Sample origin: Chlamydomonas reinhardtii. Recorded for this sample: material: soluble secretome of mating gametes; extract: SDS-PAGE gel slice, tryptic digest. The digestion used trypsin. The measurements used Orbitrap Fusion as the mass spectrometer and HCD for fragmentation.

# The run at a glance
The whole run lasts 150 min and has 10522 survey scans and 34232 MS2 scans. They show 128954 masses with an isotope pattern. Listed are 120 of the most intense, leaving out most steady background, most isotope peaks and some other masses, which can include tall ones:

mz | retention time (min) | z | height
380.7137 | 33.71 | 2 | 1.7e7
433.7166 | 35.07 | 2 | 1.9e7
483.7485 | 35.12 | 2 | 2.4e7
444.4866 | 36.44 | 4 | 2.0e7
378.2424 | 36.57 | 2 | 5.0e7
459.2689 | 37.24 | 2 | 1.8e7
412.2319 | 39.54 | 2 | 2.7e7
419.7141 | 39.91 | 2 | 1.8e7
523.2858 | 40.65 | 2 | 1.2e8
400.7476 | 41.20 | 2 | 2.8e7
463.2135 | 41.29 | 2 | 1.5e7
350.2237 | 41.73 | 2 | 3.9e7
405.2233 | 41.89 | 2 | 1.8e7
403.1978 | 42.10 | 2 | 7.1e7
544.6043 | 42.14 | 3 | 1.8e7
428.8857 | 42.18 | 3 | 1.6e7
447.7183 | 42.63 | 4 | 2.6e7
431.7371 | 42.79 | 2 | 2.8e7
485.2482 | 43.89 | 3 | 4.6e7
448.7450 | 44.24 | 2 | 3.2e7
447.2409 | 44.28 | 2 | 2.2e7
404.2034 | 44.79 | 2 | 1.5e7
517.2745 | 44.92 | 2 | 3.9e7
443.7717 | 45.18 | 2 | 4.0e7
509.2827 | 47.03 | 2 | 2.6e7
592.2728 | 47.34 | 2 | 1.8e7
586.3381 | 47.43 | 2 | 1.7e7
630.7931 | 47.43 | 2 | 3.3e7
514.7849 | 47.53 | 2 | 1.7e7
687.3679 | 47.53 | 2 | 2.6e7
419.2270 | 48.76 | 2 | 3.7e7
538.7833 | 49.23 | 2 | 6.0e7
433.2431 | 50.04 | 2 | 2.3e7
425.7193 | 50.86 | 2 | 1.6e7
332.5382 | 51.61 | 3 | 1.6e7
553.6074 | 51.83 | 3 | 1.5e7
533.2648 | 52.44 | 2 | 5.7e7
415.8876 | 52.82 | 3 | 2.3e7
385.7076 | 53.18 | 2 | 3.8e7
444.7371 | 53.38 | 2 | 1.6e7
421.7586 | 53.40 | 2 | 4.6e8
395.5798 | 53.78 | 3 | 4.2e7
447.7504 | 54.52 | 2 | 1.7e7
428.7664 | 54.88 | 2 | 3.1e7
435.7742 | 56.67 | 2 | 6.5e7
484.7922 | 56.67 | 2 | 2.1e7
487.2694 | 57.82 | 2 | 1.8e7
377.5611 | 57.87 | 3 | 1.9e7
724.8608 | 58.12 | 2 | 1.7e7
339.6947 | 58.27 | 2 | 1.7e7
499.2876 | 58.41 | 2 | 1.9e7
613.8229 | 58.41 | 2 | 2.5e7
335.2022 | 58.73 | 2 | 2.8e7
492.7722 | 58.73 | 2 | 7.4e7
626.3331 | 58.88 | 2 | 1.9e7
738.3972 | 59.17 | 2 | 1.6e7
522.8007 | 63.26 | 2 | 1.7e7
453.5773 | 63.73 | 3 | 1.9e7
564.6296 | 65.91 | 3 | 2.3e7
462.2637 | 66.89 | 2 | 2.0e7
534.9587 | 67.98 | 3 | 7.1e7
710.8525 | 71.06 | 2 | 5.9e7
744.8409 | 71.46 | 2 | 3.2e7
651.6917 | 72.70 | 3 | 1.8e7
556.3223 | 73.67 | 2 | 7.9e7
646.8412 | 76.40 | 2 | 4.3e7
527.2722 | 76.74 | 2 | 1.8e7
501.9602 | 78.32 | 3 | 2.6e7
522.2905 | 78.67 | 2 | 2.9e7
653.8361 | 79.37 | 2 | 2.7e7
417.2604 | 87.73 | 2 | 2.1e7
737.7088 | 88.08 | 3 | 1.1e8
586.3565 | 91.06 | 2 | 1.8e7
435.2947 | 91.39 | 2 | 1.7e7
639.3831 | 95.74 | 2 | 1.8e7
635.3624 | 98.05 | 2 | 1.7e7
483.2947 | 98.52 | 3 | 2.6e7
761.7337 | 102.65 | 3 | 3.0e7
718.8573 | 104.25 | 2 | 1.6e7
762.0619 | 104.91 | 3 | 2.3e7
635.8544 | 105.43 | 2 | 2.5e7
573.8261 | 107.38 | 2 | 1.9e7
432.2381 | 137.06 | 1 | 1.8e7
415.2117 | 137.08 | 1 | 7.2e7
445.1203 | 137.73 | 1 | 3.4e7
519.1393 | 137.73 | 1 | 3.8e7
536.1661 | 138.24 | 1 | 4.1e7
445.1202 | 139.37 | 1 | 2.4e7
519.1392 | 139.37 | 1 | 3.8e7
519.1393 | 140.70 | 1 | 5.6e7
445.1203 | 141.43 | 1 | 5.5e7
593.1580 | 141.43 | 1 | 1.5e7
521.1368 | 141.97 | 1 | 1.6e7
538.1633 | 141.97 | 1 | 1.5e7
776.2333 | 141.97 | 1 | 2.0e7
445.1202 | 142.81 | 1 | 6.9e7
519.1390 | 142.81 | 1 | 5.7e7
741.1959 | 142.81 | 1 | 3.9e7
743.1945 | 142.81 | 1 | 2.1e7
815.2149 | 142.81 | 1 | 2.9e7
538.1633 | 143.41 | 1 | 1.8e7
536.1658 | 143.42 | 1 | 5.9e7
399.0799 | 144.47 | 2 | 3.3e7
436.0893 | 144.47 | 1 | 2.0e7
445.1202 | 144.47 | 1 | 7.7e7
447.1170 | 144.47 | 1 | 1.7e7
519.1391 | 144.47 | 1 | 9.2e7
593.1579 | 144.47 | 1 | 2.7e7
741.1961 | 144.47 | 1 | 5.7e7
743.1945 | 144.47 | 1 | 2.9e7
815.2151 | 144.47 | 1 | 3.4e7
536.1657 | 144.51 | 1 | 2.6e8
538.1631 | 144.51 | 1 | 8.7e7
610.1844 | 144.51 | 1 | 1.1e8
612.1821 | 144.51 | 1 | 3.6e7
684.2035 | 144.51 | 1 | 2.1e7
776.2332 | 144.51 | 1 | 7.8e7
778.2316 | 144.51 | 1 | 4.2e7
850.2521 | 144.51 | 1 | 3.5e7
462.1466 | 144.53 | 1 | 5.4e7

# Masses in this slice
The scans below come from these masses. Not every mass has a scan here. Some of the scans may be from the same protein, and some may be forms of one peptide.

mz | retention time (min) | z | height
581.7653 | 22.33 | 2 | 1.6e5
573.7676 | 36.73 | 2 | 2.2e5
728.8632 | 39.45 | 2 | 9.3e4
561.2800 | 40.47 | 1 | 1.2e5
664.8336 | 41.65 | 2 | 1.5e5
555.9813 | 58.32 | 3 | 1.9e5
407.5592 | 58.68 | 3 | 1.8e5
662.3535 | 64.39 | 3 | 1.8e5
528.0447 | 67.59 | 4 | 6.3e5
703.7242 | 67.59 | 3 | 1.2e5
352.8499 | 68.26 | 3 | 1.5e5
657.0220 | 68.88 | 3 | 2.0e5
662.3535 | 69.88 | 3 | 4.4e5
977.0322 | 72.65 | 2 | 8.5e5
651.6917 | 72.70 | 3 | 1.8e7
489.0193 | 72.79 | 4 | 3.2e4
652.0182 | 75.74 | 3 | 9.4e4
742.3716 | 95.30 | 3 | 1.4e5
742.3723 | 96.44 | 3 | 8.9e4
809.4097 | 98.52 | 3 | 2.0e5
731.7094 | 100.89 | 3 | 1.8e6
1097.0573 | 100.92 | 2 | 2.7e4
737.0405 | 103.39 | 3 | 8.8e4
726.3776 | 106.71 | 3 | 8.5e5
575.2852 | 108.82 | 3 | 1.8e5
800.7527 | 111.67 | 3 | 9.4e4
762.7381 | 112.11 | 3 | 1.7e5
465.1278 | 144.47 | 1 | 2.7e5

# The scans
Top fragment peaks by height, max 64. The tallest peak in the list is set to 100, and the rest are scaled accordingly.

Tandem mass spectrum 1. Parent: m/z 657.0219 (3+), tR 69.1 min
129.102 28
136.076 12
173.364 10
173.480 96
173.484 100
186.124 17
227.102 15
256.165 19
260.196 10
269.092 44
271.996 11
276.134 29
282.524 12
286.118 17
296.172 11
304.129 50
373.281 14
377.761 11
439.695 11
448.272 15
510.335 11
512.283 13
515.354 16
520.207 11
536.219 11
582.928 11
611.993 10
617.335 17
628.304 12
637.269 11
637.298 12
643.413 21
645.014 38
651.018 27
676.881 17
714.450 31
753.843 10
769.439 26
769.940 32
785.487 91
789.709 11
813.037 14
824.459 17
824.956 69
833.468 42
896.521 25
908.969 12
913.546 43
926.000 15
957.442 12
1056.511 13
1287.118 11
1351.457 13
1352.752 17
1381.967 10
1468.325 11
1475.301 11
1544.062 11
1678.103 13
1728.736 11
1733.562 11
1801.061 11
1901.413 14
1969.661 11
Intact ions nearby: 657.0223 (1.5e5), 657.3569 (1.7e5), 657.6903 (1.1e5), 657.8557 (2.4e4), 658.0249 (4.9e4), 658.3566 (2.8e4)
Peak identities: 260.196 = y2, 373.281 = y3, 515.354 = y5, 643.413 = y6, 714.450 = y7, 785.487 = y8, 913.546 = y9, 1352.752 = y13, 676.881 = y13++, 769.439 = y15++, 833.468 = y16++, 304.129 = b2, 957.442 = b8, 1056.511 = b9, 628.304 = b11++, 129.102 = y1-H2O, 896.521 = y9-NH3, 824.459 = y16-H2O++, 824.956 = y16-NH3++, 286.118 = b2-H2O, 276.134 = a2, 651.018 = parent-H2O+++, 186.124 = int(GK), 227.102 = int(PE), 256.165 = int(AAL), 769.940 = y15++ iso1
Top hit: TW(ox)QGKPENVQAAQAALLK
Assignment confidence: 75%
Protein: Fructose-bisphosphate aldolase 1, chloroplastic (ALDCHL, Q42690), if the peptide is right

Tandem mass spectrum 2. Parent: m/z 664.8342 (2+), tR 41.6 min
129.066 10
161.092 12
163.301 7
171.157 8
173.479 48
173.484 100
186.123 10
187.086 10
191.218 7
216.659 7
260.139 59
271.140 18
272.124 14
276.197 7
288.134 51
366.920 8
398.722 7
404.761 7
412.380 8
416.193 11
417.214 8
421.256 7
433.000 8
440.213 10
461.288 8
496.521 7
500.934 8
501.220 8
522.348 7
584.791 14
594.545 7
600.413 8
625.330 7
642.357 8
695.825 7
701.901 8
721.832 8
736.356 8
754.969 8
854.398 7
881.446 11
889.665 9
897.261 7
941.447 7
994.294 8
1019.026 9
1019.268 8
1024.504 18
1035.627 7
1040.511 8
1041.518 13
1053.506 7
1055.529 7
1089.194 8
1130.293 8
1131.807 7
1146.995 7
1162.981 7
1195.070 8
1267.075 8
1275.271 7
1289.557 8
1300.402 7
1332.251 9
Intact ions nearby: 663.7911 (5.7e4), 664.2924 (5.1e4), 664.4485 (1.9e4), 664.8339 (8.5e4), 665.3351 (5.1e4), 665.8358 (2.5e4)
Peak identities: 161.092 = y2, 288.134 = b2, 416.193 = b3, 941.447 = b8, 1040.511 = b9, 584.791 = b10++, 271.140 = y3-H2O, 272.124 = y3-NH3, 1024.504 = y10-NH3, 260.139 = a2, 440.213 = int(PENV)
Top hit: TWQGKPENVQAA
Assignment confidence: 85%
Protein: Fructose-bisphosphate aldolase 1, chloroplastic (ALDCHL, Q42690)

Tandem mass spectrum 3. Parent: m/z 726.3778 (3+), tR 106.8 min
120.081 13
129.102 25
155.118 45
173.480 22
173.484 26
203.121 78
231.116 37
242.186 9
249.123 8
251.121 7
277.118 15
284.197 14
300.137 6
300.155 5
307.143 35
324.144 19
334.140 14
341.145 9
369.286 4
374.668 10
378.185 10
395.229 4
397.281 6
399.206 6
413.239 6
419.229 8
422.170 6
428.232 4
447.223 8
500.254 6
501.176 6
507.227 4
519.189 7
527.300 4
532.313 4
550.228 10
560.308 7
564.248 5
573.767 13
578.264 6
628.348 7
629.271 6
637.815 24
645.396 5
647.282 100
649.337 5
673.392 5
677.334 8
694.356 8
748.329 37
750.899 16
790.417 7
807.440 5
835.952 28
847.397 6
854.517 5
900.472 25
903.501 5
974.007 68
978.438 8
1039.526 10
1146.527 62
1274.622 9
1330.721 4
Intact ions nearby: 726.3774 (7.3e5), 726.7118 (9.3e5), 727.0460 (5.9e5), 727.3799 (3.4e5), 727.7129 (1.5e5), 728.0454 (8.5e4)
Peak identities: 307.143 = y2, 422.170 = y3, 550.228 = y5, 647.282 = y6, 324.144 = y6++, 748.329 = y7, 374.668 = y7++, 847.397 = y8, 978.438 = y9, 1146.527 = y11, 573.767 = y11++, 1274.622 = y12, 637.815 = y12++, 694.356 = y13++, 750.899 = y14++, 807.440 = y15++, 835.952 = y16++, 900.472 = y17++, 974.007 = y18++, 1039.526 = y19++, 231.116 = b2, 378.185 = b3, 507.227 = b4, 564.248 = b5, 677.334 = b6, 790.417 = b7, 903.501 = b8, 1330.721 = b12, 129.102 = y1-H2O, 629.271 = y6-H2O, 203.121 = a2, 649.337 = a6, 242.186 = int(LK), 249.123 = int(FE-CO), 277.118 = int(FE), 284.197 = int(GIL), 300.137 = int(PAM), 300.155 = int(EGI), 334.140 = int(FEG), 341.145 = int(PGAD), 397.281 = int(GILL), 399.206 = int(PAMV), 413.239 = int(EGIL), 428.232 = int(KPAM), 447.223 = int(FEGI), 500.254 = int(PAMVT), 501.176 = int(PGADC(cam)), 120.081 = imm. F
Top hit: VMFEGILLKPAMVTPGADC(cam)K
Assignment confidence: 99%
Protein: Fructose-bisphosphate aldolase 1, chloroplastic (ALDCHL, Q42690)

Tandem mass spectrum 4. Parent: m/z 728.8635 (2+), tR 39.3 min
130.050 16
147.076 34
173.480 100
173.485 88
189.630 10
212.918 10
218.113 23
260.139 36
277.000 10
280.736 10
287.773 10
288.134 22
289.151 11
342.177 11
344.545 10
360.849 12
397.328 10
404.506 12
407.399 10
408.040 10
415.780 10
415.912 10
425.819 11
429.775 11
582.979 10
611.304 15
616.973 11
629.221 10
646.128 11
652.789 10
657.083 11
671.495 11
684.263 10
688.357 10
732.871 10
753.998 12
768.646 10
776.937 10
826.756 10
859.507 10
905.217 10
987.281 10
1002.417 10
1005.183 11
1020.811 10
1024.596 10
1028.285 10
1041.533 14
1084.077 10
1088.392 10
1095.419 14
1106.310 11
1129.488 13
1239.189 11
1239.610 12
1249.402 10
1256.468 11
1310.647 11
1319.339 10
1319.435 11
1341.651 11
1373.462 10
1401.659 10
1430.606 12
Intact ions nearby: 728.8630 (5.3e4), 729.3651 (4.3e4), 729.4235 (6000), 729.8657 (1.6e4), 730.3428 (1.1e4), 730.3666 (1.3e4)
Peak identities: 147.076 = y1, 218.113 = y2, 289.151 = y3, 1041.533 = y10, 288.134 = b2, 1239.610 = b11, 1310.647 = b12, 130.050 = y1-NH3, 611.304 = b11-H2O++, 260.139 = a2, 342.177 = int(NVQ)
Top hit: TWQGKPENVQAAQ
Assignment confidence: 70%
Protein: Fructose-bisphosphate aldolase 1, chloroplastic (ALDCHL, Q42690), if the peptide is right

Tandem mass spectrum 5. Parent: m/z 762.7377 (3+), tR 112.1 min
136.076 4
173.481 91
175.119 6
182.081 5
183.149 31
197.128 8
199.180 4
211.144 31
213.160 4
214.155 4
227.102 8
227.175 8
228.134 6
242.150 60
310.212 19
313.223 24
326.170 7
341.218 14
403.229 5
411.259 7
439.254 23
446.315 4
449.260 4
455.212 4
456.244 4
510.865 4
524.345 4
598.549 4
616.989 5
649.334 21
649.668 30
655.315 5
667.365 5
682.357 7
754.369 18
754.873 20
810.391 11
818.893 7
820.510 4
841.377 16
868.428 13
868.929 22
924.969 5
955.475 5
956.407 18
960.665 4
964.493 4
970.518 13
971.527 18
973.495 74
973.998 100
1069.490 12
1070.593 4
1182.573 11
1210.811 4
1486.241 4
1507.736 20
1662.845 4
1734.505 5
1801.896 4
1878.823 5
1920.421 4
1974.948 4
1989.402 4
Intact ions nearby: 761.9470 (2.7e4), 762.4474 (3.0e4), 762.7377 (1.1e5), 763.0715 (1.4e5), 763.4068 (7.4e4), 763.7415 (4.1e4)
Peak identities: 175.119 = y1, 403.229 = y3, 655.315 = y5, 841.377 = y7, 956.407 = y8, 1069.490 = y9, 1182.573 = y10, 1507.736 = y13, 754.369 = y13++, 818.893 = y14++, 868.428 = y15++, 924.969 = y16++, 973.495 = y17++, 682.357 = y18+++, 242.150 = b3, 341.218 = b4, 964.493 = y17-H2O++, 214.155 = a3, 313.223 = a4, 310.212 = int(LVP), 326.170 = int(VEP), 439.254 = int(PIVE), 455.212 = int(VEPE), 667.365 = int(PEVLLD), 754.873 = y13++ iso1, 868.929 = y15++ iso1, 973.998 = y17++ iso1
Top hit: AGLVPIVEPEVLLDGEHDIDR
Assignment confidence: 99%
Protein: Fructose-bisphosphate aldolase 1, chloroplastic (ALDCHL, Q42690)

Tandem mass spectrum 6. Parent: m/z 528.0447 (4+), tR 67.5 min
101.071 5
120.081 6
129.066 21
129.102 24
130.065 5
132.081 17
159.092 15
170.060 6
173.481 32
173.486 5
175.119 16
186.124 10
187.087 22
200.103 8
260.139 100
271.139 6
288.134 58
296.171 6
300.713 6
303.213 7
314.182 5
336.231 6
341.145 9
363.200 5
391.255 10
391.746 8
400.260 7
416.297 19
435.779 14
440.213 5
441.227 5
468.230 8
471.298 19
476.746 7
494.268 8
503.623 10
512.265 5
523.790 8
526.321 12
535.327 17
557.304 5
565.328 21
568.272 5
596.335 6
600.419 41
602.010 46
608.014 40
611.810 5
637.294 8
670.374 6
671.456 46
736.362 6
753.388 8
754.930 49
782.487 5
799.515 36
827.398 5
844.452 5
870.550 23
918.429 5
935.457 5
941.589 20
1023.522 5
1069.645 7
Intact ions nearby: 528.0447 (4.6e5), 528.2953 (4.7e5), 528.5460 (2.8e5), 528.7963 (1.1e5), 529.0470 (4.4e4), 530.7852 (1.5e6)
Peak identities: 175.119 = y1, 303.213 = y2, 416.297 = y3, 600.419 = y5, 300.713 = y5++, 671.456 = y6, 336.231 = y6++, 799.515 = y7, 400.260 = y7++, 870.550 = y8, 435.779 = y8++, 941.589 = y9, 471.298 = y9++, 1069.645 = y10, 535.327 = y10++, 754.930 = y14++, 503.623 = y14+++, 565.328 = y16+++, 608.014 = y17+++, 288.134 = b2, 827.398 = b7, 782.487 = y7-NH3, 391.746 = y7-NH3++, 260.139 = a2, 523.790 = parent-NH3++++, 186.124 = int(GK), 200.103 = int(QA), 271.139 = int(QAA), 314.182 = int(QGK), 341.145 = int(PEN), 440.213 = int(PENV), 568.272 = int(PENVQ), 101.071 = imm. Q, 159.092 = imm. W
Top hit: TWQGKPENVQAAQAALLKR
Assignment confidence: 99%
Protein: Fructose-bisphosphate aldolase 1, chloroplastic (ALDCHL, Q42690)

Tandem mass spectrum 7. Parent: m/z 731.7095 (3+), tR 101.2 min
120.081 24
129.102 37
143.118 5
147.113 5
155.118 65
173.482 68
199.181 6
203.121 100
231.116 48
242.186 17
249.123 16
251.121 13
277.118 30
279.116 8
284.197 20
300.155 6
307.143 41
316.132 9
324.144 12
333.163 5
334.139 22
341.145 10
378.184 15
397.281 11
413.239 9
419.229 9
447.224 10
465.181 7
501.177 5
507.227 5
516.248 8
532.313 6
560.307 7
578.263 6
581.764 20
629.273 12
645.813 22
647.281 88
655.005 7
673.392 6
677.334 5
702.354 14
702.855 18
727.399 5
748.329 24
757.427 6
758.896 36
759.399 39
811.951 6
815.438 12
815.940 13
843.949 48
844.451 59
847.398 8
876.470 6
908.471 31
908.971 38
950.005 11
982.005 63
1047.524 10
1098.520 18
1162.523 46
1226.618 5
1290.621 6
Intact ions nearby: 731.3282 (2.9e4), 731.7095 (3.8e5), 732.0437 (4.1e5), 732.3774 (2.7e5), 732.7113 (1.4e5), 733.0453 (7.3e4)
Compared with scan 3, this peptide measures about 16.00 Da heavier. Shared peaks include scan 3's b3, b4, b6, y2, y6, y6++, y7 and y8. Moved by the same mass, divided by the ion's charge: scan 3's y11 to 1162.523, y11++ to 581.764, y12 to 1290.621, y12++ to 645.813, y13++ to 702.354.
Peak identities: 147.113 = y1, 307.143 = y2, 647.281 = y6, 324.144 = y6++, 748.329 = y7, 847.398 = y8, 1162.523 = y11, 581.764 = y11++, 1290.621 = y12, 645.813 = y12++, 702.354 = y13++, 758.896 = y14++, 815.438 = y15++, 843.949 = y16++, 908.471 = y17++, 982.005 = y18++, 655.005 = y18+++, 1047.524 = y19++, 231.116 = b2, 378.184 = b3, 507.227 = b4, 677.334 = b6, 129.102 = y1-H2O, 629.273 = y6-H2O, 1098.520 = y11-CH4SO, 1226.618 = y12-CH4SO, 811.951 = y16-CH4SO++, 876.470 = y17-CH4SO++, 950.005 = y18-CH4SO++, 203.121 = a2, 242.186 = int(LK), 249.123 = int(FE-CO), 251.121 = int(MF-CO), 277.118 = int(FE), 279.116 = int(MF), 284.197 = int(GIL), 300.155 = int(EGI), 316.132 = int(PAM(ox)), 334.139 = int(FEG), 341.145 = int(PGAD), 397.281 = int(GILL), 413.239 = int(EGIL), 447.224 = int(FEGI), 465.181 = int(MFEG), 501.177 = int(PGADC(cam)), 516.248 = int(PAM(ox)VT), 120.081 = imm. F, 702.855 = y13++ iso1, 759.399 = y14++ iso1, 815.940 = y15++ iso1, 844.451 = y16++ iso1, 908.971 = y17++ iso1
Top hit: VMFEGILLKPAM(ox)VTPGADC(cam)K
Assignment confidence: 99%
Protein: Fructose-bisphosphate aldolase 1, chloroplastic (ALDCHL, Q42690)

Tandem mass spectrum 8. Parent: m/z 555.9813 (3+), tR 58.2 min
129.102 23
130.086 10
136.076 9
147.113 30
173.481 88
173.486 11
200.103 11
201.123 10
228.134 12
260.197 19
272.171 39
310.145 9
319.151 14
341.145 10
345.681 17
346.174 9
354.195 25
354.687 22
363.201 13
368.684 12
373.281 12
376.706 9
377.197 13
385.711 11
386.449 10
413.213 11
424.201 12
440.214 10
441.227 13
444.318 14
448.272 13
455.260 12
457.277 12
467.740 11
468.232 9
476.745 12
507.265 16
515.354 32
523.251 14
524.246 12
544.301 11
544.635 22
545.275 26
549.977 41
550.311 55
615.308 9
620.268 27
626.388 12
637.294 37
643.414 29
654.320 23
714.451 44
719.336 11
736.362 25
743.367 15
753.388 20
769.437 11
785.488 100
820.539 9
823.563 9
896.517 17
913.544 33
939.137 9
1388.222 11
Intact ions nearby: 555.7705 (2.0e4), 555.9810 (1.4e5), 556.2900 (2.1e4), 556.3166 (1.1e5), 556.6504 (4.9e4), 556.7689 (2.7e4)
Peak identities: 147.113 = y1, 260.197 = y2, 373.281 = y3, 444.318 = y4, 515.354 = y5, 643.414 = y6, 714.451 = y7, 785.488 = y8, 913.544 = y9, 457.277 = y9++, 769.437 = y15++, 654.320 = b6, 753.388 = b7, 377.197 = b7++, 441.227 = b8++, 476.745 = b9++, 129.102 = y1-H2O, 130.086 = y1-NH3, 626.388 = y6-NH3, 896.517 = y9-NH3, 523.251 = b5-NH3, 637.294 = b6-NH3, 319.151 = b6-NH3++, 736.362 = b7-NH3, 368.684 = b7-NH3++, 467.740 = b9-H2O++, 468.232 = b9-NH3++, 549.977 = parent-H2O+++, 200.103 = int(QA), 228.134 = int(VQ), 341.145 = int(PEN), 413.213 = int(NVQA), 440.214 = int(PENV), 550.311 = parent-H2O+++ iso1
Top hit: QGKPENVQAAQAALLK
Assignment confidence: 99%
Protein: Fructose-bisphosphate aldolase 1, chloroplastic (ALDCHL, Q42690)

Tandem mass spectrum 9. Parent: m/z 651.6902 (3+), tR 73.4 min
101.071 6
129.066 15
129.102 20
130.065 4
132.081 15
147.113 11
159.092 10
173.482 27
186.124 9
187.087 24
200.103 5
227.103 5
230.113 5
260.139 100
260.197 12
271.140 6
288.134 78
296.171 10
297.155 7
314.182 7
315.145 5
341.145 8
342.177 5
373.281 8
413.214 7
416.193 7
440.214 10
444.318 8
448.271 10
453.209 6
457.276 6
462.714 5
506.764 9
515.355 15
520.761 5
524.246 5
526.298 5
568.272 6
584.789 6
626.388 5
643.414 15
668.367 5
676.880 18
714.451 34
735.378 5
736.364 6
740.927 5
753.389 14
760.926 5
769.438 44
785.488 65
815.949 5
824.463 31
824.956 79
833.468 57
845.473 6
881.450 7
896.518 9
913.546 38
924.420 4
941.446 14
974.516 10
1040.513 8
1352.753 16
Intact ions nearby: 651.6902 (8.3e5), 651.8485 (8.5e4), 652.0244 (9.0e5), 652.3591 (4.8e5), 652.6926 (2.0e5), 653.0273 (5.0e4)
Relative to scan 6, this peptide measures about 156.10 Da lighter. The peaks in common include scan 6's b2. Shifted by that mass: that scan's y2 to 147.113 (y1 here), y3 to 260.197 (y2 here), y5 to 444.318 (y4 here), y6 to 515.355 (y5 here), y7 to 643.414 (y6 here).
Peak identities: 147.113 = y1, 260.197 = y2, 373.281 = y3, 444.318 = y4, 515.355 = y5, 643.414 = y6, 714.451 = y7, 785.488 = y8, 913.546 = y9, 457.276 = y9++, 1352.753 = y13, 676.880 = y13++, 740.927 = y14++, 769.438 = y15++, 833.468 = y16++, 288.134 = b2, 416.193 = b3, 941.446 = b8, 1040.513 = b9, 520.761 = b9++, 584.789 = b10++, 129.102 = y1-H2O, 626.388 = y6-NH3, 896.518 = y9-NH3, 668.367 = y13-NH3++, 760.926 = y15-NH3++, 824.463 = y16-H2O++, 824.956 = y16-NH3++, 924.420 = b8-NH3, 462.714 = b8-NH3++, 260.139 = a2, 186.124 = int(GK), 200.103 = int(QA), 227.103 = int(PE), 271.140 = int(QAA), 314.182 = int(QGK), 315.145 = int(WQ), 341.145 = int(PEN), 342.177 = int(NVQ), 413.214 = int(NVQA), 440.214 = int(PENV), 568.272 = int(PENVQ), 101.071 = imm. Q, 159.092 = imm. W
Top hit: TWQGKPENVQAAQAALLK
Assignment confidence: 99%
Protein: Fructose-bisphosphate aldolase 1, chloroplastic (ALDCHL, Q42690)

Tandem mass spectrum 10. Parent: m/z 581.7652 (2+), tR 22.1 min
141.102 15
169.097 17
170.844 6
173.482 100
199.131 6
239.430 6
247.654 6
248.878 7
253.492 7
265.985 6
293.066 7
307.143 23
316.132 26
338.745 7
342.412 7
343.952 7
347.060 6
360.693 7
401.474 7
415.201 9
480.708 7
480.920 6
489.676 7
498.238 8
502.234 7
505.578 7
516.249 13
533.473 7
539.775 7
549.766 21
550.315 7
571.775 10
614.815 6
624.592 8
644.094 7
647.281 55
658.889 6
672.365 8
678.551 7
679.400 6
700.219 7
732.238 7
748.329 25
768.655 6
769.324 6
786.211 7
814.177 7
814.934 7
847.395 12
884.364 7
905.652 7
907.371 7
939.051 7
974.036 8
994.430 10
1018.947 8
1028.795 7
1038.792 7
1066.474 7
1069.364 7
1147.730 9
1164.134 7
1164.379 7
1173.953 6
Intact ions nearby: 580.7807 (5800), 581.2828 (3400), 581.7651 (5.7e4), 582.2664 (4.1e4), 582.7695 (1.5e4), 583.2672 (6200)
Against scan 7, this peptide measures about 1030.59 Da lighter. Shared peaks include scan 7's y2, y6, y7 and y8.
Peak identities: 307.143 = y2, 647.281 = y6, 748.329 = y7, 847.395 = y8, 994.430 = y9, 169.097 = b2, 316.132 = b3, 415.201 = b4, 516.249 = b5, 498.238 = b5-H2O, 141.102 = a2, 549.766 = parent-CH4SO++
Top hit: PAM(ox)VTPGADC(cam)K
Assignment confidence: 99%
Protein: Fructose-bisphosphate aldolase 1, chloroplastic (ALDCHL, Q42690)

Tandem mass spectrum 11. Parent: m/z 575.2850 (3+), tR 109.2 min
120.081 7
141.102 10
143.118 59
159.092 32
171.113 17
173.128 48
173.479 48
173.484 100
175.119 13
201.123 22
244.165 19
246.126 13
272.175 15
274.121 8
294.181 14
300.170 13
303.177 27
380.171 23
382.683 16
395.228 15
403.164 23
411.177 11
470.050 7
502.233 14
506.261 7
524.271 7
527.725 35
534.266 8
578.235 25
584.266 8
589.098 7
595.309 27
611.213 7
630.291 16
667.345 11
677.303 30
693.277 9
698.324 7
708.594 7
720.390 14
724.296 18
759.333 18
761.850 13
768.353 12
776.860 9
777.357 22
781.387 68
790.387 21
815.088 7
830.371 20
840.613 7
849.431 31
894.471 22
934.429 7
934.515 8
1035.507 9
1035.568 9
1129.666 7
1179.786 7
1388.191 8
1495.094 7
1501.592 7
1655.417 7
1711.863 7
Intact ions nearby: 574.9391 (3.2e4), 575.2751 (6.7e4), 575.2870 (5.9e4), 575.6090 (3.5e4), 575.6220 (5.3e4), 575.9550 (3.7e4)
Peak identities: 294.181 = y2, 395.228 = y3, 524.271 = y4, 595.309 = y5, 781.387 = y6, 894.471 = y7, 274.121 = b2, 403.164 = b3, 502.233 = b4, 630.291 = b5, 759.333 = b6, 830.371 = b7, 506.261 = y4-H2O, 382.683 = y6-NH3++, 246.126 = a2, 120.081 = imm. F, 159.092 = imm. W
Top hit: C(cam)LEVQEAIWAETFK
Assignment confidence: 99%
Protein: Fructose-bisphosphate aldolase 1, chloroplastic (ALDCHL, Q42690)

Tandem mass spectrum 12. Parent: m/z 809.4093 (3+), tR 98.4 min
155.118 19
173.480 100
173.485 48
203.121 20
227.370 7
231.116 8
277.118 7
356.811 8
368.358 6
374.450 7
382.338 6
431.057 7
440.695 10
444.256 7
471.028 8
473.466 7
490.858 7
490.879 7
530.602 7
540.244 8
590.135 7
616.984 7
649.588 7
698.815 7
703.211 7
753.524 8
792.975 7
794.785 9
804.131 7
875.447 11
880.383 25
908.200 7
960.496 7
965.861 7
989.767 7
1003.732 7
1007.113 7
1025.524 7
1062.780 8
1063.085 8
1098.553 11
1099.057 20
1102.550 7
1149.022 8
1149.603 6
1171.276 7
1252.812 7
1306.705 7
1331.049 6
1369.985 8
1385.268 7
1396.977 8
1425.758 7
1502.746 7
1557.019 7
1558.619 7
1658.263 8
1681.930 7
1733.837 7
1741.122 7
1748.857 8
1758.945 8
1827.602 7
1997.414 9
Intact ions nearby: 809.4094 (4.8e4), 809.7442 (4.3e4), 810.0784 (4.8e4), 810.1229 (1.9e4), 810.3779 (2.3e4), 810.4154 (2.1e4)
Peak identities: 540.244 = y4, 880.383 = y8, 440.695 = y8++, 875.447 = y16++, 960.496 = y18++, 1098.553 = y20++, 231.116 = b2, 203.121 = a2, 1099.057 = y20++ iso1
Top hit: VMFEGILLKPAM(ox)VTPGADC(triox)KNK
Assignment confidence: 30%
Protein: Fructose-bisphosphate aldolase 1, chloroplastic (ALDCHL, Q42690), if the peptide is right

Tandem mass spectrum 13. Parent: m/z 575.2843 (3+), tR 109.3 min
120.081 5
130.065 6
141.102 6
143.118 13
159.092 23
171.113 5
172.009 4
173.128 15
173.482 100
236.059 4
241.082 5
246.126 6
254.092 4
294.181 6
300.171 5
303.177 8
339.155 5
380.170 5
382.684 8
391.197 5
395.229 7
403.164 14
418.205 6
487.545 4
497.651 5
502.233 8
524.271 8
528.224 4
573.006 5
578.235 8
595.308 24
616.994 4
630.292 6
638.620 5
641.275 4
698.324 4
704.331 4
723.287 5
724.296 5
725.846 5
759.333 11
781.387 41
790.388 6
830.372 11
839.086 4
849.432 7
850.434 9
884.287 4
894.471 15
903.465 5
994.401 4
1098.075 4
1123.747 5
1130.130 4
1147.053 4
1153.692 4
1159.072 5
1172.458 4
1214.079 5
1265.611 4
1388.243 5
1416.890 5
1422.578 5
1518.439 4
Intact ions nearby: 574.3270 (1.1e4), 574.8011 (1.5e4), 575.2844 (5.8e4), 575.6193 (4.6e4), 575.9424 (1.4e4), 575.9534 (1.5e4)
Same precursor as scan 11 and at about the same time. Shared peaks include that scan's b6, b7, y2, y3, y4, y5, y6 and y7.
Peak identities: 294.181 = y2, 395.229 = y3, 524.271 = y4, 595.308 = y5, 781.387 = y6, 391.197 = y6++, 894.471 = y7, 403.164 = b3, 502.233 = b4, 630.292 = b5, 759.333 = b6, 830.372 = b7, 382.684 = y6-NH3++, 246.126 = a2, 120.081 = imm. F, 159.092 = imm. W
Top hit: C(cam)LEVQEAIWAETFK
Assignment confidence: 99%
Protein: Fructose-bisphosphate aldolase 1, chloroplastic (ALDCHL, Q42690)

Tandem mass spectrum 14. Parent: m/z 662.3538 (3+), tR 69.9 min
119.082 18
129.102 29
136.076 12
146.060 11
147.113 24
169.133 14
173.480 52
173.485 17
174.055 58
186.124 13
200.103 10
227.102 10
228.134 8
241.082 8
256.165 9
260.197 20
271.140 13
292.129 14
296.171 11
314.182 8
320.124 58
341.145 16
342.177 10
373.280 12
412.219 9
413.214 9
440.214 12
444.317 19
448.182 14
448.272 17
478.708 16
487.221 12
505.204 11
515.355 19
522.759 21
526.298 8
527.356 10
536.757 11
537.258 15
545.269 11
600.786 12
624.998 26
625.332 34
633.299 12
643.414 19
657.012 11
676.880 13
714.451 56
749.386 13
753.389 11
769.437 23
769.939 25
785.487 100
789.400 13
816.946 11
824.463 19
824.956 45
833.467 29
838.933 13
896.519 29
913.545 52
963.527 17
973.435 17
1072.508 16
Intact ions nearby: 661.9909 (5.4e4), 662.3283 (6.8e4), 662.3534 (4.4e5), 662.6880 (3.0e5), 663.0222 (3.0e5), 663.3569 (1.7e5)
Against scan 9, this peptide measures about 31.99 Da heavier. Shared peaks include that scan's y5, y6, y7, y8, y9, y13++, y15++ and y16++. Moved by the same mass, divided by the ion's charge: scan 9's b2 to 320.124, b3 to 448.182, b8 to 973.435, b9 to 1072.508, b9++ to 536.757.
Peak identities: 147.113 = y1, 260.197 = y2, 373.280 = y3, 444.317 = y4, 515.355 = y5, 643.414 = y6, 714.451 = y7, 785.487 = y8, 913.545 = y9, 676.880 = y13++, 769.437 = y15++, 833.467 = y16++, 320.124 = b2, 448.182 = b3, 505.204 = b4, 633.299 = b5, 973.435 = b8, 487.221 = b8++, 1072.508 = b9, 536.757 = b9++, 600.786 = b10++, 129.102 = y1-H2O, 896.519 = y9-NH3, 824.463 = y16-H2O++, 824.956 = y16-NH3++, 478.708 = b8-NH3++, 292.129 = a2, 186.124 = int(GK), 200.103 = int(QA), 227.102 = int(PE), 228.134 = int(VQ), 256.165 = int(AAL), 271.140 = int(QAA), 314.182 = int(QGK), 341.145 = int(PEN), 342.177 = int(NVQ), 412.219 = int(GKPE), 413.214 = int(NVQA), 440.214 = int(PENV), 769.939 = y15++ iso1
Top hit: TW(diox)QGKPENVQAAQAALLK
Assignment confidence: 90%
Protein: Fructose-bisphosphate aldolase 1, chloroplastic (ALDCHL, Q42690)

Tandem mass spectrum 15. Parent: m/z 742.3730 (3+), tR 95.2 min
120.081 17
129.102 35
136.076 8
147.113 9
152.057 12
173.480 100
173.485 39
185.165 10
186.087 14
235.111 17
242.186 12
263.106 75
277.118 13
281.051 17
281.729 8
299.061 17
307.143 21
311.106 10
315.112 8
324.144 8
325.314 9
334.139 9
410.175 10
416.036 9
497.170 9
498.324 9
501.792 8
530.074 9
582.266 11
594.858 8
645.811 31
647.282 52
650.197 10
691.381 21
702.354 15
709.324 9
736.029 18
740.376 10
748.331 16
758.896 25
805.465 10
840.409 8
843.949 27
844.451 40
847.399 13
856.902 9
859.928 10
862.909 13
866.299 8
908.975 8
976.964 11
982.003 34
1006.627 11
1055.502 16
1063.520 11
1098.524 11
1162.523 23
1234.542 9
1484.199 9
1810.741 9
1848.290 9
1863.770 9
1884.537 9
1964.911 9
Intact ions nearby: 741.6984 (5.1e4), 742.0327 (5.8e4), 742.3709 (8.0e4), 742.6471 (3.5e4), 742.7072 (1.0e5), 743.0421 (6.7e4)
Compared with scan 7, the neutral mass is about 31.99 Da heavier. Shared peaks include that scan's y7, y8, y11, y12++, y13++, y14++, y16++ and y18++. Shifted by that mass, divided by the ion's charge: scan 7's b2 to 263.106, b3 to 410.175, b6 to 709.324, y19++ to 1063.520.
Peak identities: 147.113 = y1, 307.143 = y2, 647.282 = y6, 324.144 = y6++, 748.331 = y7, 847.399 = y8, 1162.523 = y11, 645.811 = y12++, 702.354 = y13++, 758.896 = y14++, 843.949 = y16++, 982.003 = y18++, 1063.520 = y19++, 263.106 = b2, 410.175 = b3, 709.324 = b6, 129.102 = y1-H2O, 1098.524 = y11-CH4SO, 235.111 = a2, 334.139 = int(FEG), 497.170 = int(M(diox)FEG), 120.081 = imm. F, 844.451 = y16++ iso1
Top hit: VM(diox)FEGILLKPAM(ox)VTPGADC(cam)K
Assignment confidence: 90%
Protein: Fructose-bisphosphate aldolase 1, chloroplastic (ALDCHL, Q42690)

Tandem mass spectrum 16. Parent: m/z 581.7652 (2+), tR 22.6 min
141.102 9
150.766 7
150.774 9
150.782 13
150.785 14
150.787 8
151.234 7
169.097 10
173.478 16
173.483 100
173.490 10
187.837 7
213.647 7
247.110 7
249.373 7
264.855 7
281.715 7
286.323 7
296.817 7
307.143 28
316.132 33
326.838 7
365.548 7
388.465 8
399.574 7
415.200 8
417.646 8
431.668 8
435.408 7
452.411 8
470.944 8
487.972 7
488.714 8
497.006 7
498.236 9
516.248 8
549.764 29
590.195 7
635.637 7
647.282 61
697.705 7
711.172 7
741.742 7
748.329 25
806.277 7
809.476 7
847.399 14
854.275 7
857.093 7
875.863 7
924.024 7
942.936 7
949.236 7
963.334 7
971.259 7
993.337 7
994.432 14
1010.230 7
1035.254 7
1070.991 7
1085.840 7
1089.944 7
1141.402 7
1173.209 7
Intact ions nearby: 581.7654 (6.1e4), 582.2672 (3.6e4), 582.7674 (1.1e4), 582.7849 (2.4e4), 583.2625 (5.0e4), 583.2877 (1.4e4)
The same precursor as scan 10. The peaks in common include scan 10's b3, b4, b5, y2, y6, y7, y8 and y9.
Peak identities: 307.143 = y2, 647.282 = y6, 748.329 = y7, 847.399 = y8, 994.432 = y9, 169.097 = b2, 316.132 = b3, 415.200 = b4, 516.248 = b5, 488.714 = y9-H2O++, 498.236 = b5-H2O, 141.102 = a2, 549.764 = parent-CH4SO++
Top hit: PAM(ox)VTPGADC(cam)K
Assignment confidence: 99%
Protein: Fructose-bisphosphate aldolase 1, chloroplastic (ALDCHL, Q42690)

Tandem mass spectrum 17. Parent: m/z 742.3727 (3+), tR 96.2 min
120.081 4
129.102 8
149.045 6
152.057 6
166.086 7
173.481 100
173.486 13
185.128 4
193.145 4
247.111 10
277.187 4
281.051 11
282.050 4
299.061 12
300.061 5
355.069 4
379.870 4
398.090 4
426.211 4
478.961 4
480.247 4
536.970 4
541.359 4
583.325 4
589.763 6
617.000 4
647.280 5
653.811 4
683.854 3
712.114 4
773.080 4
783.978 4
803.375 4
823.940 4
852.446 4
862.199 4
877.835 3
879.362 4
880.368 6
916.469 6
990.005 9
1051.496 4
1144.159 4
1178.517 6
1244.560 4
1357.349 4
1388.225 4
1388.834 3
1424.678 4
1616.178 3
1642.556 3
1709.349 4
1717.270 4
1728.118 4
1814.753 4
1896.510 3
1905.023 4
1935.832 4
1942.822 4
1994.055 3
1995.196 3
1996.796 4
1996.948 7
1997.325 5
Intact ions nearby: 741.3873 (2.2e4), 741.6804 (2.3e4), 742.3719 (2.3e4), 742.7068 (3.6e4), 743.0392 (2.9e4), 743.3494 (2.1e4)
Peak identities: 647.280 = y6, 1178.517 = y11, 589.763 = y11++, 653.811 = y12++, 916.469 = y17++, 990.005 = y18++, 247.111 = b2, 129.102 = y1-H2O, 120.081 = imm. F
Top hit: VM(ox)FEGILLKPAM(diox)VTPGADC(cam)K
Assignment confidence: 40%
Protein: Fructose-bisphosphate aldolase 1, chloroplastic (ALDCHL, Q42690), if the peptide is right

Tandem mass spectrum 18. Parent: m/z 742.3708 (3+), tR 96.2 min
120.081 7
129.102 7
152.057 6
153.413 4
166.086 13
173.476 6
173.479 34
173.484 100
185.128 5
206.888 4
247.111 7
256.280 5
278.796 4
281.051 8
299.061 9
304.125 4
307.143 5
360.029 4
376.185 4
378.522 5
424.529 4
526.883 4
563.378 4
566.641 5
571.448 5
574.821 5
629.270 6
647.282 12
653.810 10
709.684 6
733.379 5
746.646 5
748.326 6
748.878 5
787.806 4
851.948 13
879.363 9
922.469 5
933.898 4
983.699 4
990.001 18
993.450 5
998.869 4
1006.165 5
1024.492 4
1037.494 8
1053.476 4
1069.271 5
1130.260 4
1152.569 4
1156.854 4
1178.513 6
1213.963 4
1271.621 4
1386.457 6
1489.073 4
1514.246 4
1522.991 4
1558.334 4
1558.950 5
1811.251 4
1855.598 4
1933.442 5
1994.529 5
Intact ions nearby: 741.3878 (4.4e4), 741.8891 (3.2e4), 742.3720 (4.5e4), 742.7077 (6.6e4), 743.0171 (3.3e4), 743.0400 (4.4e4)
Peak identities: 307.143 = y2, 647.282 = y6, 748.326 = y7, 1178.513 = y11, 653.810 = y12++, 851.948 = y16++, 990.001 = y18++, 247.111 = b2, 129.102 = y1-H2O, 629.270 = y6-H2O, 120.081 = imm. F
Top hit: VM(ox)FEGILLKPAM(diox)VTPGADC(cam)K
Assignment confidence: 40%
Protein: Fructose-bisphosphate aldolase 1, chloroplastic (ALDCHL, Q42690), if the peptide is right

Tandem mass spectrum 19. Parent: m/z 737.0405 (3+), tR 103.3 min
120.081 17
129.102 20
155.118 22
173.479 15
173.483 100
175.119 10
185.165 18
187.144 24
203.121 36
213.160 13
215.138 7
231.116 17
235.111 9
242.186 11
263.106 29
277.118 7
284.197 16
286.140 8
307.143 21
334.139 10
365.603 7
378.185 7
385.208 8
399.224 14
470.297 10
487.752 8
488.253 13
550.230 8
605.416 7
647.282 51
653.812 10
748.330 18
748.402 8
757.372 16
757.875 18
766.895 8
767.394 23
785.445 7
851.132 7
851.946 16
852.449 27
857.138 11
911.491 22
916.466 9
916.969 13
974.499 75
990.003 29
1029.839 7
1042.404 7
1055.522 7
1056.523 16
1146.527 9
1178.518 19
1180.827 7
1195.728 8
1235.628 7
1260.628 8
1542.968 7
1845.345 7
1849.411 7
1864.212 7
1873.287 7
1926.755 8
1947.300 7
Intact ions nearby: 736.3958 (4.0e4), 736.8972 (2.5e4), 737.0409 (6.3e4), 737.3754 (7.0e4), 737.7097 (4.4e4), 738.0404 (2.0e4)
Relative to scan 15, this peptide measures about 16.00 Da lighter. Recurring here: scan 15's y2, y6 and y7. Moved by the same mass, divided by the ion's charge: scan 15's y19++ to 1055.522.
Peak identities: 307.143 = y2, 550.230 = y5, 647.282 = y6, 748.330 = y7, 1178.518 = y11, 653.812 = y12++, 766.895 = y14++, 851.946 = y16++, 916.466 = y17++, 990.003 = y18++, 1055.522 = y19++, 231.116 = b2, 378.185 = b3, 129.102 = y1-H2O, 203.121 = a2, 284.197 = int(GIL), 334.139 = int(FEG), 120.081 = imm. F, 852.449 = y16++ iso1, 916.969 = y17++ iso1
Top hit: VMFEGILLKPAM(diox)VTPGADC(cam)K
Assignment confidence: 90%
Protein: Fructose-bisphosphate aldolase 1, chloroplastic (ALDCHL, Q42690)

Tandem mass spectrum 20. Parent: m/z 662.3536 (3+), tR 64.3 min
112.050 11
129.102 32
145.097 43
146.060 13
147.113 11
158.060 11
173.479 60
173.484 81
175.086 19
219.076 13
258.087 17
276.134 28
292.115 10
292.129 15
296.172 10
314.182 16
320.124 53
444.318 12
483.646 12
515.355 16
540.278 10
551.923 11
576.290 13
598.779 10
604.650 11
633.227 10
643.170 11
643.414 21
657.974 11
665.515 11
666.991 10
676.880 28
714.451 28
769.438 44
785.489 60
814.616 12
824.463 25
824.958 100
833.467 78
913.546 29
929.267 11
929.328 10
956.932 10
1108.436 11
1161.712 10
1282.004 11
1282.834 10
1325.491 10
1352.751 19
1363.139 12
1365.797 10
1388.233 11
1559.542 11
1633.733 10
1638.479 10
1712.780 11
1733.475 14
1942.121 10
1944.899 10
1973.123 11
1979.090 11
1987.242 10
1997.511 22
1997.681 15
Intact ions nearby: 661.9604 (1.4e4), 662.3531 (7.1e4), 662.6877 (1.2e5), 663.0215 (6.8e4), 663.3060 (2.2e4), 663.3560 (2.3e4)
Same precursor as scan 14, but 6 min earlier. Shared peaks include scan 14's y5, y6, y7, y8, y9, y13++, y15++ and y16++.
Peak identities: 147.113 = y1, 444.318 = y4, 515.355 = y5, 643.414 = y6, 714.451 = y7, 785.489 = y8, 913.546 = y9, 1352.751 = y13, 676.880 = y13++, 769.438 = y15++, 833.467 = y16++, 320.124 = b2, 129.102 = y1-H2O, 824.463 = y16-H2O++, 824.958 = y16-NH3++, 292.129 = a2, 314.182 = int(QGK)
Top hit: TW(diox)QGKPENVQAAQAALLK
Assignment confidence: 90%
Protein: Fructose-bisphosphate aldolase 1, chloroplastic (ALDCHL, Q42690)

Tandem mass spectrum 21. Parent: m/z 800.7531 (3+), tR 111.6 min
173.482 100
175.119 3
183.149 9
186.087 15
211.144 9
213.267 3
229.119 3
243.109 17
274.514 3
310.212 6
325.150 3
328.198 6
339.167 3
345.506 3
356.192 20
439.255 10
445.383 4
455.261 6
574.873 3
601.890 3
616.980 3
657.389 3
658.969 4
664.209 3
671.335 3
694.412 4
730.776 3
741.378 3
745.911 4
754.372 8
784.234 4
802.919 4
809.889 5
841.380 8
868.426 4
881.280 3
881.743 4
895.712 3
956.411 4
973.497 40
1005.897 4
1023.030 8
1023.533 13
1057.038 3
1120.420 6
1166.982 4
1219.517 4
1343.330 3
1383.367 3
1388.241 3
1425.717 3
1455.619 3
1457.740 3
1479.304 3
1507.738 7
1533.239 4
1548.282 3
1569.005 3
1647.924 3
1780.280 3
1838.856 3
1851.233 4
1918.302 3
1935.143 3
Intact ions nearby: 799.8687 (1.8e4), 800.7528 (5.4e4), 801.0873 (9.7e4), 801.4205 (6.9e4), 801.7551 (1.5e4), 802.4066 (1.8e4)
Relative to scan 5, the neutral mass is about 114.05 Da heavier. Shared peaks include scan 5's y1, y7, y8, y13, y13++, y15++ and y17++. Moved by the same mass: scan 5's b3 to 356.192 (b4 here), b4 to 455.261 (b5 here).
Peak identities: 175.119 = y1, 841.380 = y7, 956.411 = y8, 1507.738 = y13, 754.372 = y13++, 868.426 = y15++, 973.497 = y17++, 1023.030 = y18++, 186.087 = b2, 243.109 = b3, 356.192 = b4, 455.261 = b5, 809.889 = y14-H2O++, 339.167 = b4-NH3, 328.198 = a4, 310.212 = int(LVP), 439.255 = int(PIVE), 1023.533 = y18++ iso1
Top hit: NAGLVPIVEPEVLLDGEHDIDR
Assignment confidence: 90%
Protein: Fructose-bisphosphate aldolase 1, chloroplastic (ALDCHL, Q42690)

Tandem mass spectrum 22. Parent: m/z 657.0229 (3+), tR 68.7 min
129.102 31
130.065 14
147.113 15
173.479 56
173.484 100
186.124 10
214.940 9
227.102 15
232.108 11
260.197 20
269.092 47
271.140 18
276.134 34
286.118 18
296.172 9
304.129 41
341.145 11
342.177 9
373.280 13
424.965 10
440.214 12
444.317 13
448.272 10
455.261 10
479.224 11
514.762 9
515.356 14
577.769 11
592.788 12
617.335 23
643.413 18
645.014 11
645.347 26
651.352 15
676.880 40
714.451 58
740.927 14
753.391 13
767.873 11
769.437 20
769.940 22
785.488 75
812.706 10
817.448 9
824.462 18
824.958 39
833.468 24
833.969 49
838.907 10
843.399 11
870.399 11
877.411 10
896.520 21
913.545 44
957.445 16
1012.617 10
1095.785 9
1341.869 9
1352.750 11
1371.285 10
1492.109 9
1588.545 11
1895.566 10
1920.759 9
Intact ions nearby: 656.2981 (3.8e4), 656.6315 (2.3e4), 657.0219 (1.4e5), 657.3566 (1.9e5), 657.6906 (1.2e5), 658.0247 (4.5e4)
Relative to scan 9, this peptide measures about 16.00 Da heavier. Shared peaks include that scan's y7, y8, y9, y13, y13++, y14++, y15++ and y16++. Shifted by that mass, divided by the ion's charge: scan 9's b2 to 304.129, b8 to 957.445, b10++ to 592.788.
Peak identities: 147.113 = y1, 260.197 = y2, 373.280 = y3, 444.317 = y4, 515.356 = y5, 643.413 = y6, 714.451 = y7, 785.488 = y8, 913.545 = y9, 1012.617 = y10, 1352.750 = y13, 676.880 = y13++, 740.927 = y14++, 769.437 = y15++, 833.468 = y16++, 304.129 = b2, 843.399 = b7, 957.445 = b8, 479.224 = b8++, 592.788 = b10++, 129.102 = y1-H2O, 896.520 = y9-NH3, 824.462 = y16-H2O++, 824.958 = y16-NH3++, 286.118 = b2-H2O, 276.134 = a2, 651.352 = parent-NH3+++, 186.124 = int(GK), 227.102 = int(PE), 271.140 = int(QAA), 341.145 = int(PEN), 342.177 = int(NVQ), 440.214 = int(PENV), 769.940 = y15++ iso1
Top hit: TW(ox)QGKPENVQAAQAALLK
Assignment confidence: 75%
Protein: Fructose-bisphosphate aldolase 1, chloroplastic (ALDCHL, Q42690), if the peptide is right

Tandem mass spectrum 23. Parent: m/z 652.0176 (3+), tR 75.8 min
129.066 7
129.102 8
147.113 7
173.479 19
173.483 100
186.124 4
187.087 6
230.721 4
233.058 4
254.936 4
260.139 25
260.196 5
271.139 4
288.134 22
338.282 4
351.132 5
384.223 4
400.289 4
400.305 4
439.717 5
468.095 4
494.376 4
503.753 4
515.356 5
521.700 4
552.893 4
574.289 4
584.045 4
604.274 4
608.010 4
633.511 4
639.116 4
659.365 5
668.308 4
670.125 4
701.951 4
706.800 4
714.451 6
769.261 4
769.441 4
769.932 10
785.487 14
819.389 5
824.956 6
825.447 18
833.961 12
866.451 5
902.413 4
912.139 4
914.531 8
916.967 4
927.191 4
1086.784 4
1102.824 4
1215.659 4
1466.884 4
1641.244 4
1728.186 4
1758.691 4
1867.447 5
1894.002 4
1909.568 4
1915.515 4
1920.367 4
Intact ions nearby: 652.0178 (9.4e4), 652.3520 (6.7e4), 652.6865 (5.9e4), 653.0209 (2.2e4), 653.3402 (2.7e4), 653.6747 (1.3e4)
Against scan 9, the neutral mass is about 0.98 Da heavier. Recurring here: scan 9's b2, y1, y2, y5, y7 and y8. Shifted by that mass, divided by the ion's charge: scan 9's y9 to 914.531, y15++ to 769.932, y16++ to 833.961.
Peak identities: 147.113 = y1, 260.196 = y2, 515.356 = y5, 714.451 = y7, 785.487 = y8, 914.531 = y9, 769.932 = y15++, 833.961 = y16++, 288.134 = b2, 129.102 = y1-H2O, 824.956 = y16-H2O++, 825.447 = y16-NH3++, 260.139 = a2, 271.139 = int(AAQ), 384.223 = int(QAAL)
Top hit: TWQGKPENVQ(deam)AAQAALLK
Assignment confidence: 80%
Next best: TWQGKPEN(deam)VQAAQAALLK [5%]
Same sequence; the site is what is uncertain.
Protein: Fructose-bisphosphate aldolase 1, chloroplastic (ALDCHL, Q42690)

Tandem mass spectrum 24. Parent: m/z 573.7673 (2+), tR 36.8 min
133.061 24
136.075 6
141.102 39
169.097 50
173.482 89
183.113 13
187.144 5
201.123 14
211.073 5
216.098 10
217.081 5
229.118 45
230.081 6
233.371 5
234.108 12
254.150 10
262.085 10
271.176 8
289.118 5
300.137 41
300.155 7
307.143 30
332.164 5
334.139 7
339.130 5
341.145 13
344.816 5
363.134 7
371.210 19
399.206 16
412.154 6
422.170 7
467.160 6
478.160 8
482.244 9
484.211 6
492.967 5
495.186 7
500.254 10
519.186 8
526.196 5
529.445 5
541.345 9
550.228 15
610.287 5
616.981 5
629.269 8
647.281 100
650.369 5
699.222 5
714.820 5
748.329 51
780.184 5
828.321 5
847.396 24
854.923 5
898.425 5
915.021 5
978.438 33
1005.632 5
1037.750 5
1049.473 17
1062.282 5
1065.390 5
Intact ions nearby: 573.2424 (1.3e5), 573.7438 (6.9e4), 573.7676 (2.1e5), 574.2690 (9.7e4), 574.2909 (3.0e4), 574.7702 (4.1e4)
Compared with scan 10, the neutral mass is about 16.00 Da lighter. Recurring here: scan 10's b2, y2, y6, y7 and y8. Shifted by that mass: that scan's b3 to 300.137, b4 to 399.206, b5 to 500.254, y9 to 978.438.
Peak identities: 307.143 = y2, 422.170 = y3, 550.228 = y5, 647.281 = y6, 748.329 = y7, 847.396 = y8, 978.438 = y9, 1049.473 = y10, 169.097 = b2, 300.137 = b3, 399.206 = b4, 500.254 = b5, 629.269 = y6-H2O, 482.244 = b5-H2O, 141.102 = a2, 371.210 = a4, 183.113 = int(VT-H2O), 201.123 = int(VT), 332.164 = int(MVT), 341.145 = int(PGAD)
Top hit: PAMVTPGADC(cam)K
Assignment confidence: 99%
Protein: Fructose-bisphosphate aldolase 1, chloroplastic (ALDCHL, Q42690)

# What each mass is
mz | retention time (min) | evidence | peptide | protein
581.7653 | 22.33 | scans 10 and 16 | PAM(ox)VTPGADC(cam)K | ALDCHL
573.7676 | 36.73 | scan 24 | PAMVTPGADC(cam)K | ALDCHL
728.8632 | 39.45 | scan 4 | TWQGKPENVQAAQ (uncertain) | ALDCHL, if the peptide is right
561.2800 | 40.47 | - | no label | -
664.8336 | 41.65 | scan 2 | TWQGKPENVQAA | ALDCHL
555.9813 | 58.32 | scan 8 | QGKPENVQAAQAALLK | ALDCHL
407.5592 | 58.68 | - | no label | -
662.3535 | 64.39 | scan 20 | TW(diox)QGKPENVQAAQAALLK | ALDCHL
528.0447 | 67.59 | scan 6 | TWQGKPENVQAAQAALLKR | ALDCHL
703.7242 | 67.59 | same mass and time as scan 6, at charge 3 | TWQGKPENVQAAQAALLKR | ALDCHL
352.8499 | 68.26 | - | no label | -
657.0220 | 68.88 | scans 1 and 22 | TW(ox)QGKPENVQAAQAALLK (uncertain) | ALDCHL, if the peptide is right
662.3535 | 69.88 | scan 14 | TW(diox)QGKPENVQAAQAALLK | ALDCHL
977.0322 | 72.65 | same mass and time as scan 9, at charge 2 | TWQGKPENVQAAQAALLK | ALDCHL
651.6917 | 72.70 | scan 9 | TWQGKPENVQAAQAALLK | ALDCHL
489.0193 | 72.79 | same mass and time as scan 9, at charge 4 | TWQGKPENVQAAQAALLK | ALDCHL
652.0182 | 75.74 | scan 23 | TWQGKPENVQ(deam)AAQAALLK (site uncertain) | ALDCHL
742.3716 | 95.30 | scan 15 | VM(diox)FEGILLKPAM(ox)VTPGADC(cam)K | ALDCHL
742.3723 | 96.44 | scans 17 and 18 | VM(ox)FEGILLKPAM(diox)VTPGADC(cam)K (only a guess) | ALDCHL, if the peptide is right
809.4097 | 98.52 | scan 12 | VMFEGILLKPAM(ox)VTPGADC(triox)KNK (only a guess) | ALDCHL, if the peptide is right
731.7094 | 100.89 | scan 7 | VMFEGILLKPAM(ox)VTPGADC(cam)K | ALDCHL
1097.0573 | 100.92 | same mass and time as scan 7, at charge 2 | VMFEGILLKPAM(ox)VTPGADC(cam)K | ALDCHL
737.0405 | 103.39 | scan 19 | VMFEGILLKPAM(diox)VTPGADC(cam)K | ALDCHL
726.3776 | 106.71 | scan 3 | VMFEGILLKPAMVTPGADC(cam)K | ALDCHL
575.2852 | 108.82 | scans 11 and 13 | C(cam)LEVQEAIWAETFK | ALDCHL
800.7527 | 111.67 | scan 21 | NAGLVPIVEPEVLLDGEHDIDR | ALDCHL
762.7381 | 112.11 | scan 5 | AGLVPIVEPEVLLDGEHDIDR | ALDCHL
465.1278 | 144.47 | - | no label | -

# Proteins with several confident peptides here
- Scans 2, 3, 5, 6, 7, 8, 9, 10, 11, 13, 14, 15, 16, 19, 20, 21, 23 and 24: 9 peptides of Fructose-bisphosphate aldolase 1, chloroplastic (ALDCHL, Q42690). These scans cover residues 196-231, 238-257 and 327-345 of its 377 residues. Scans 1, 4, 12, 17, 18 and 22 may belong here too.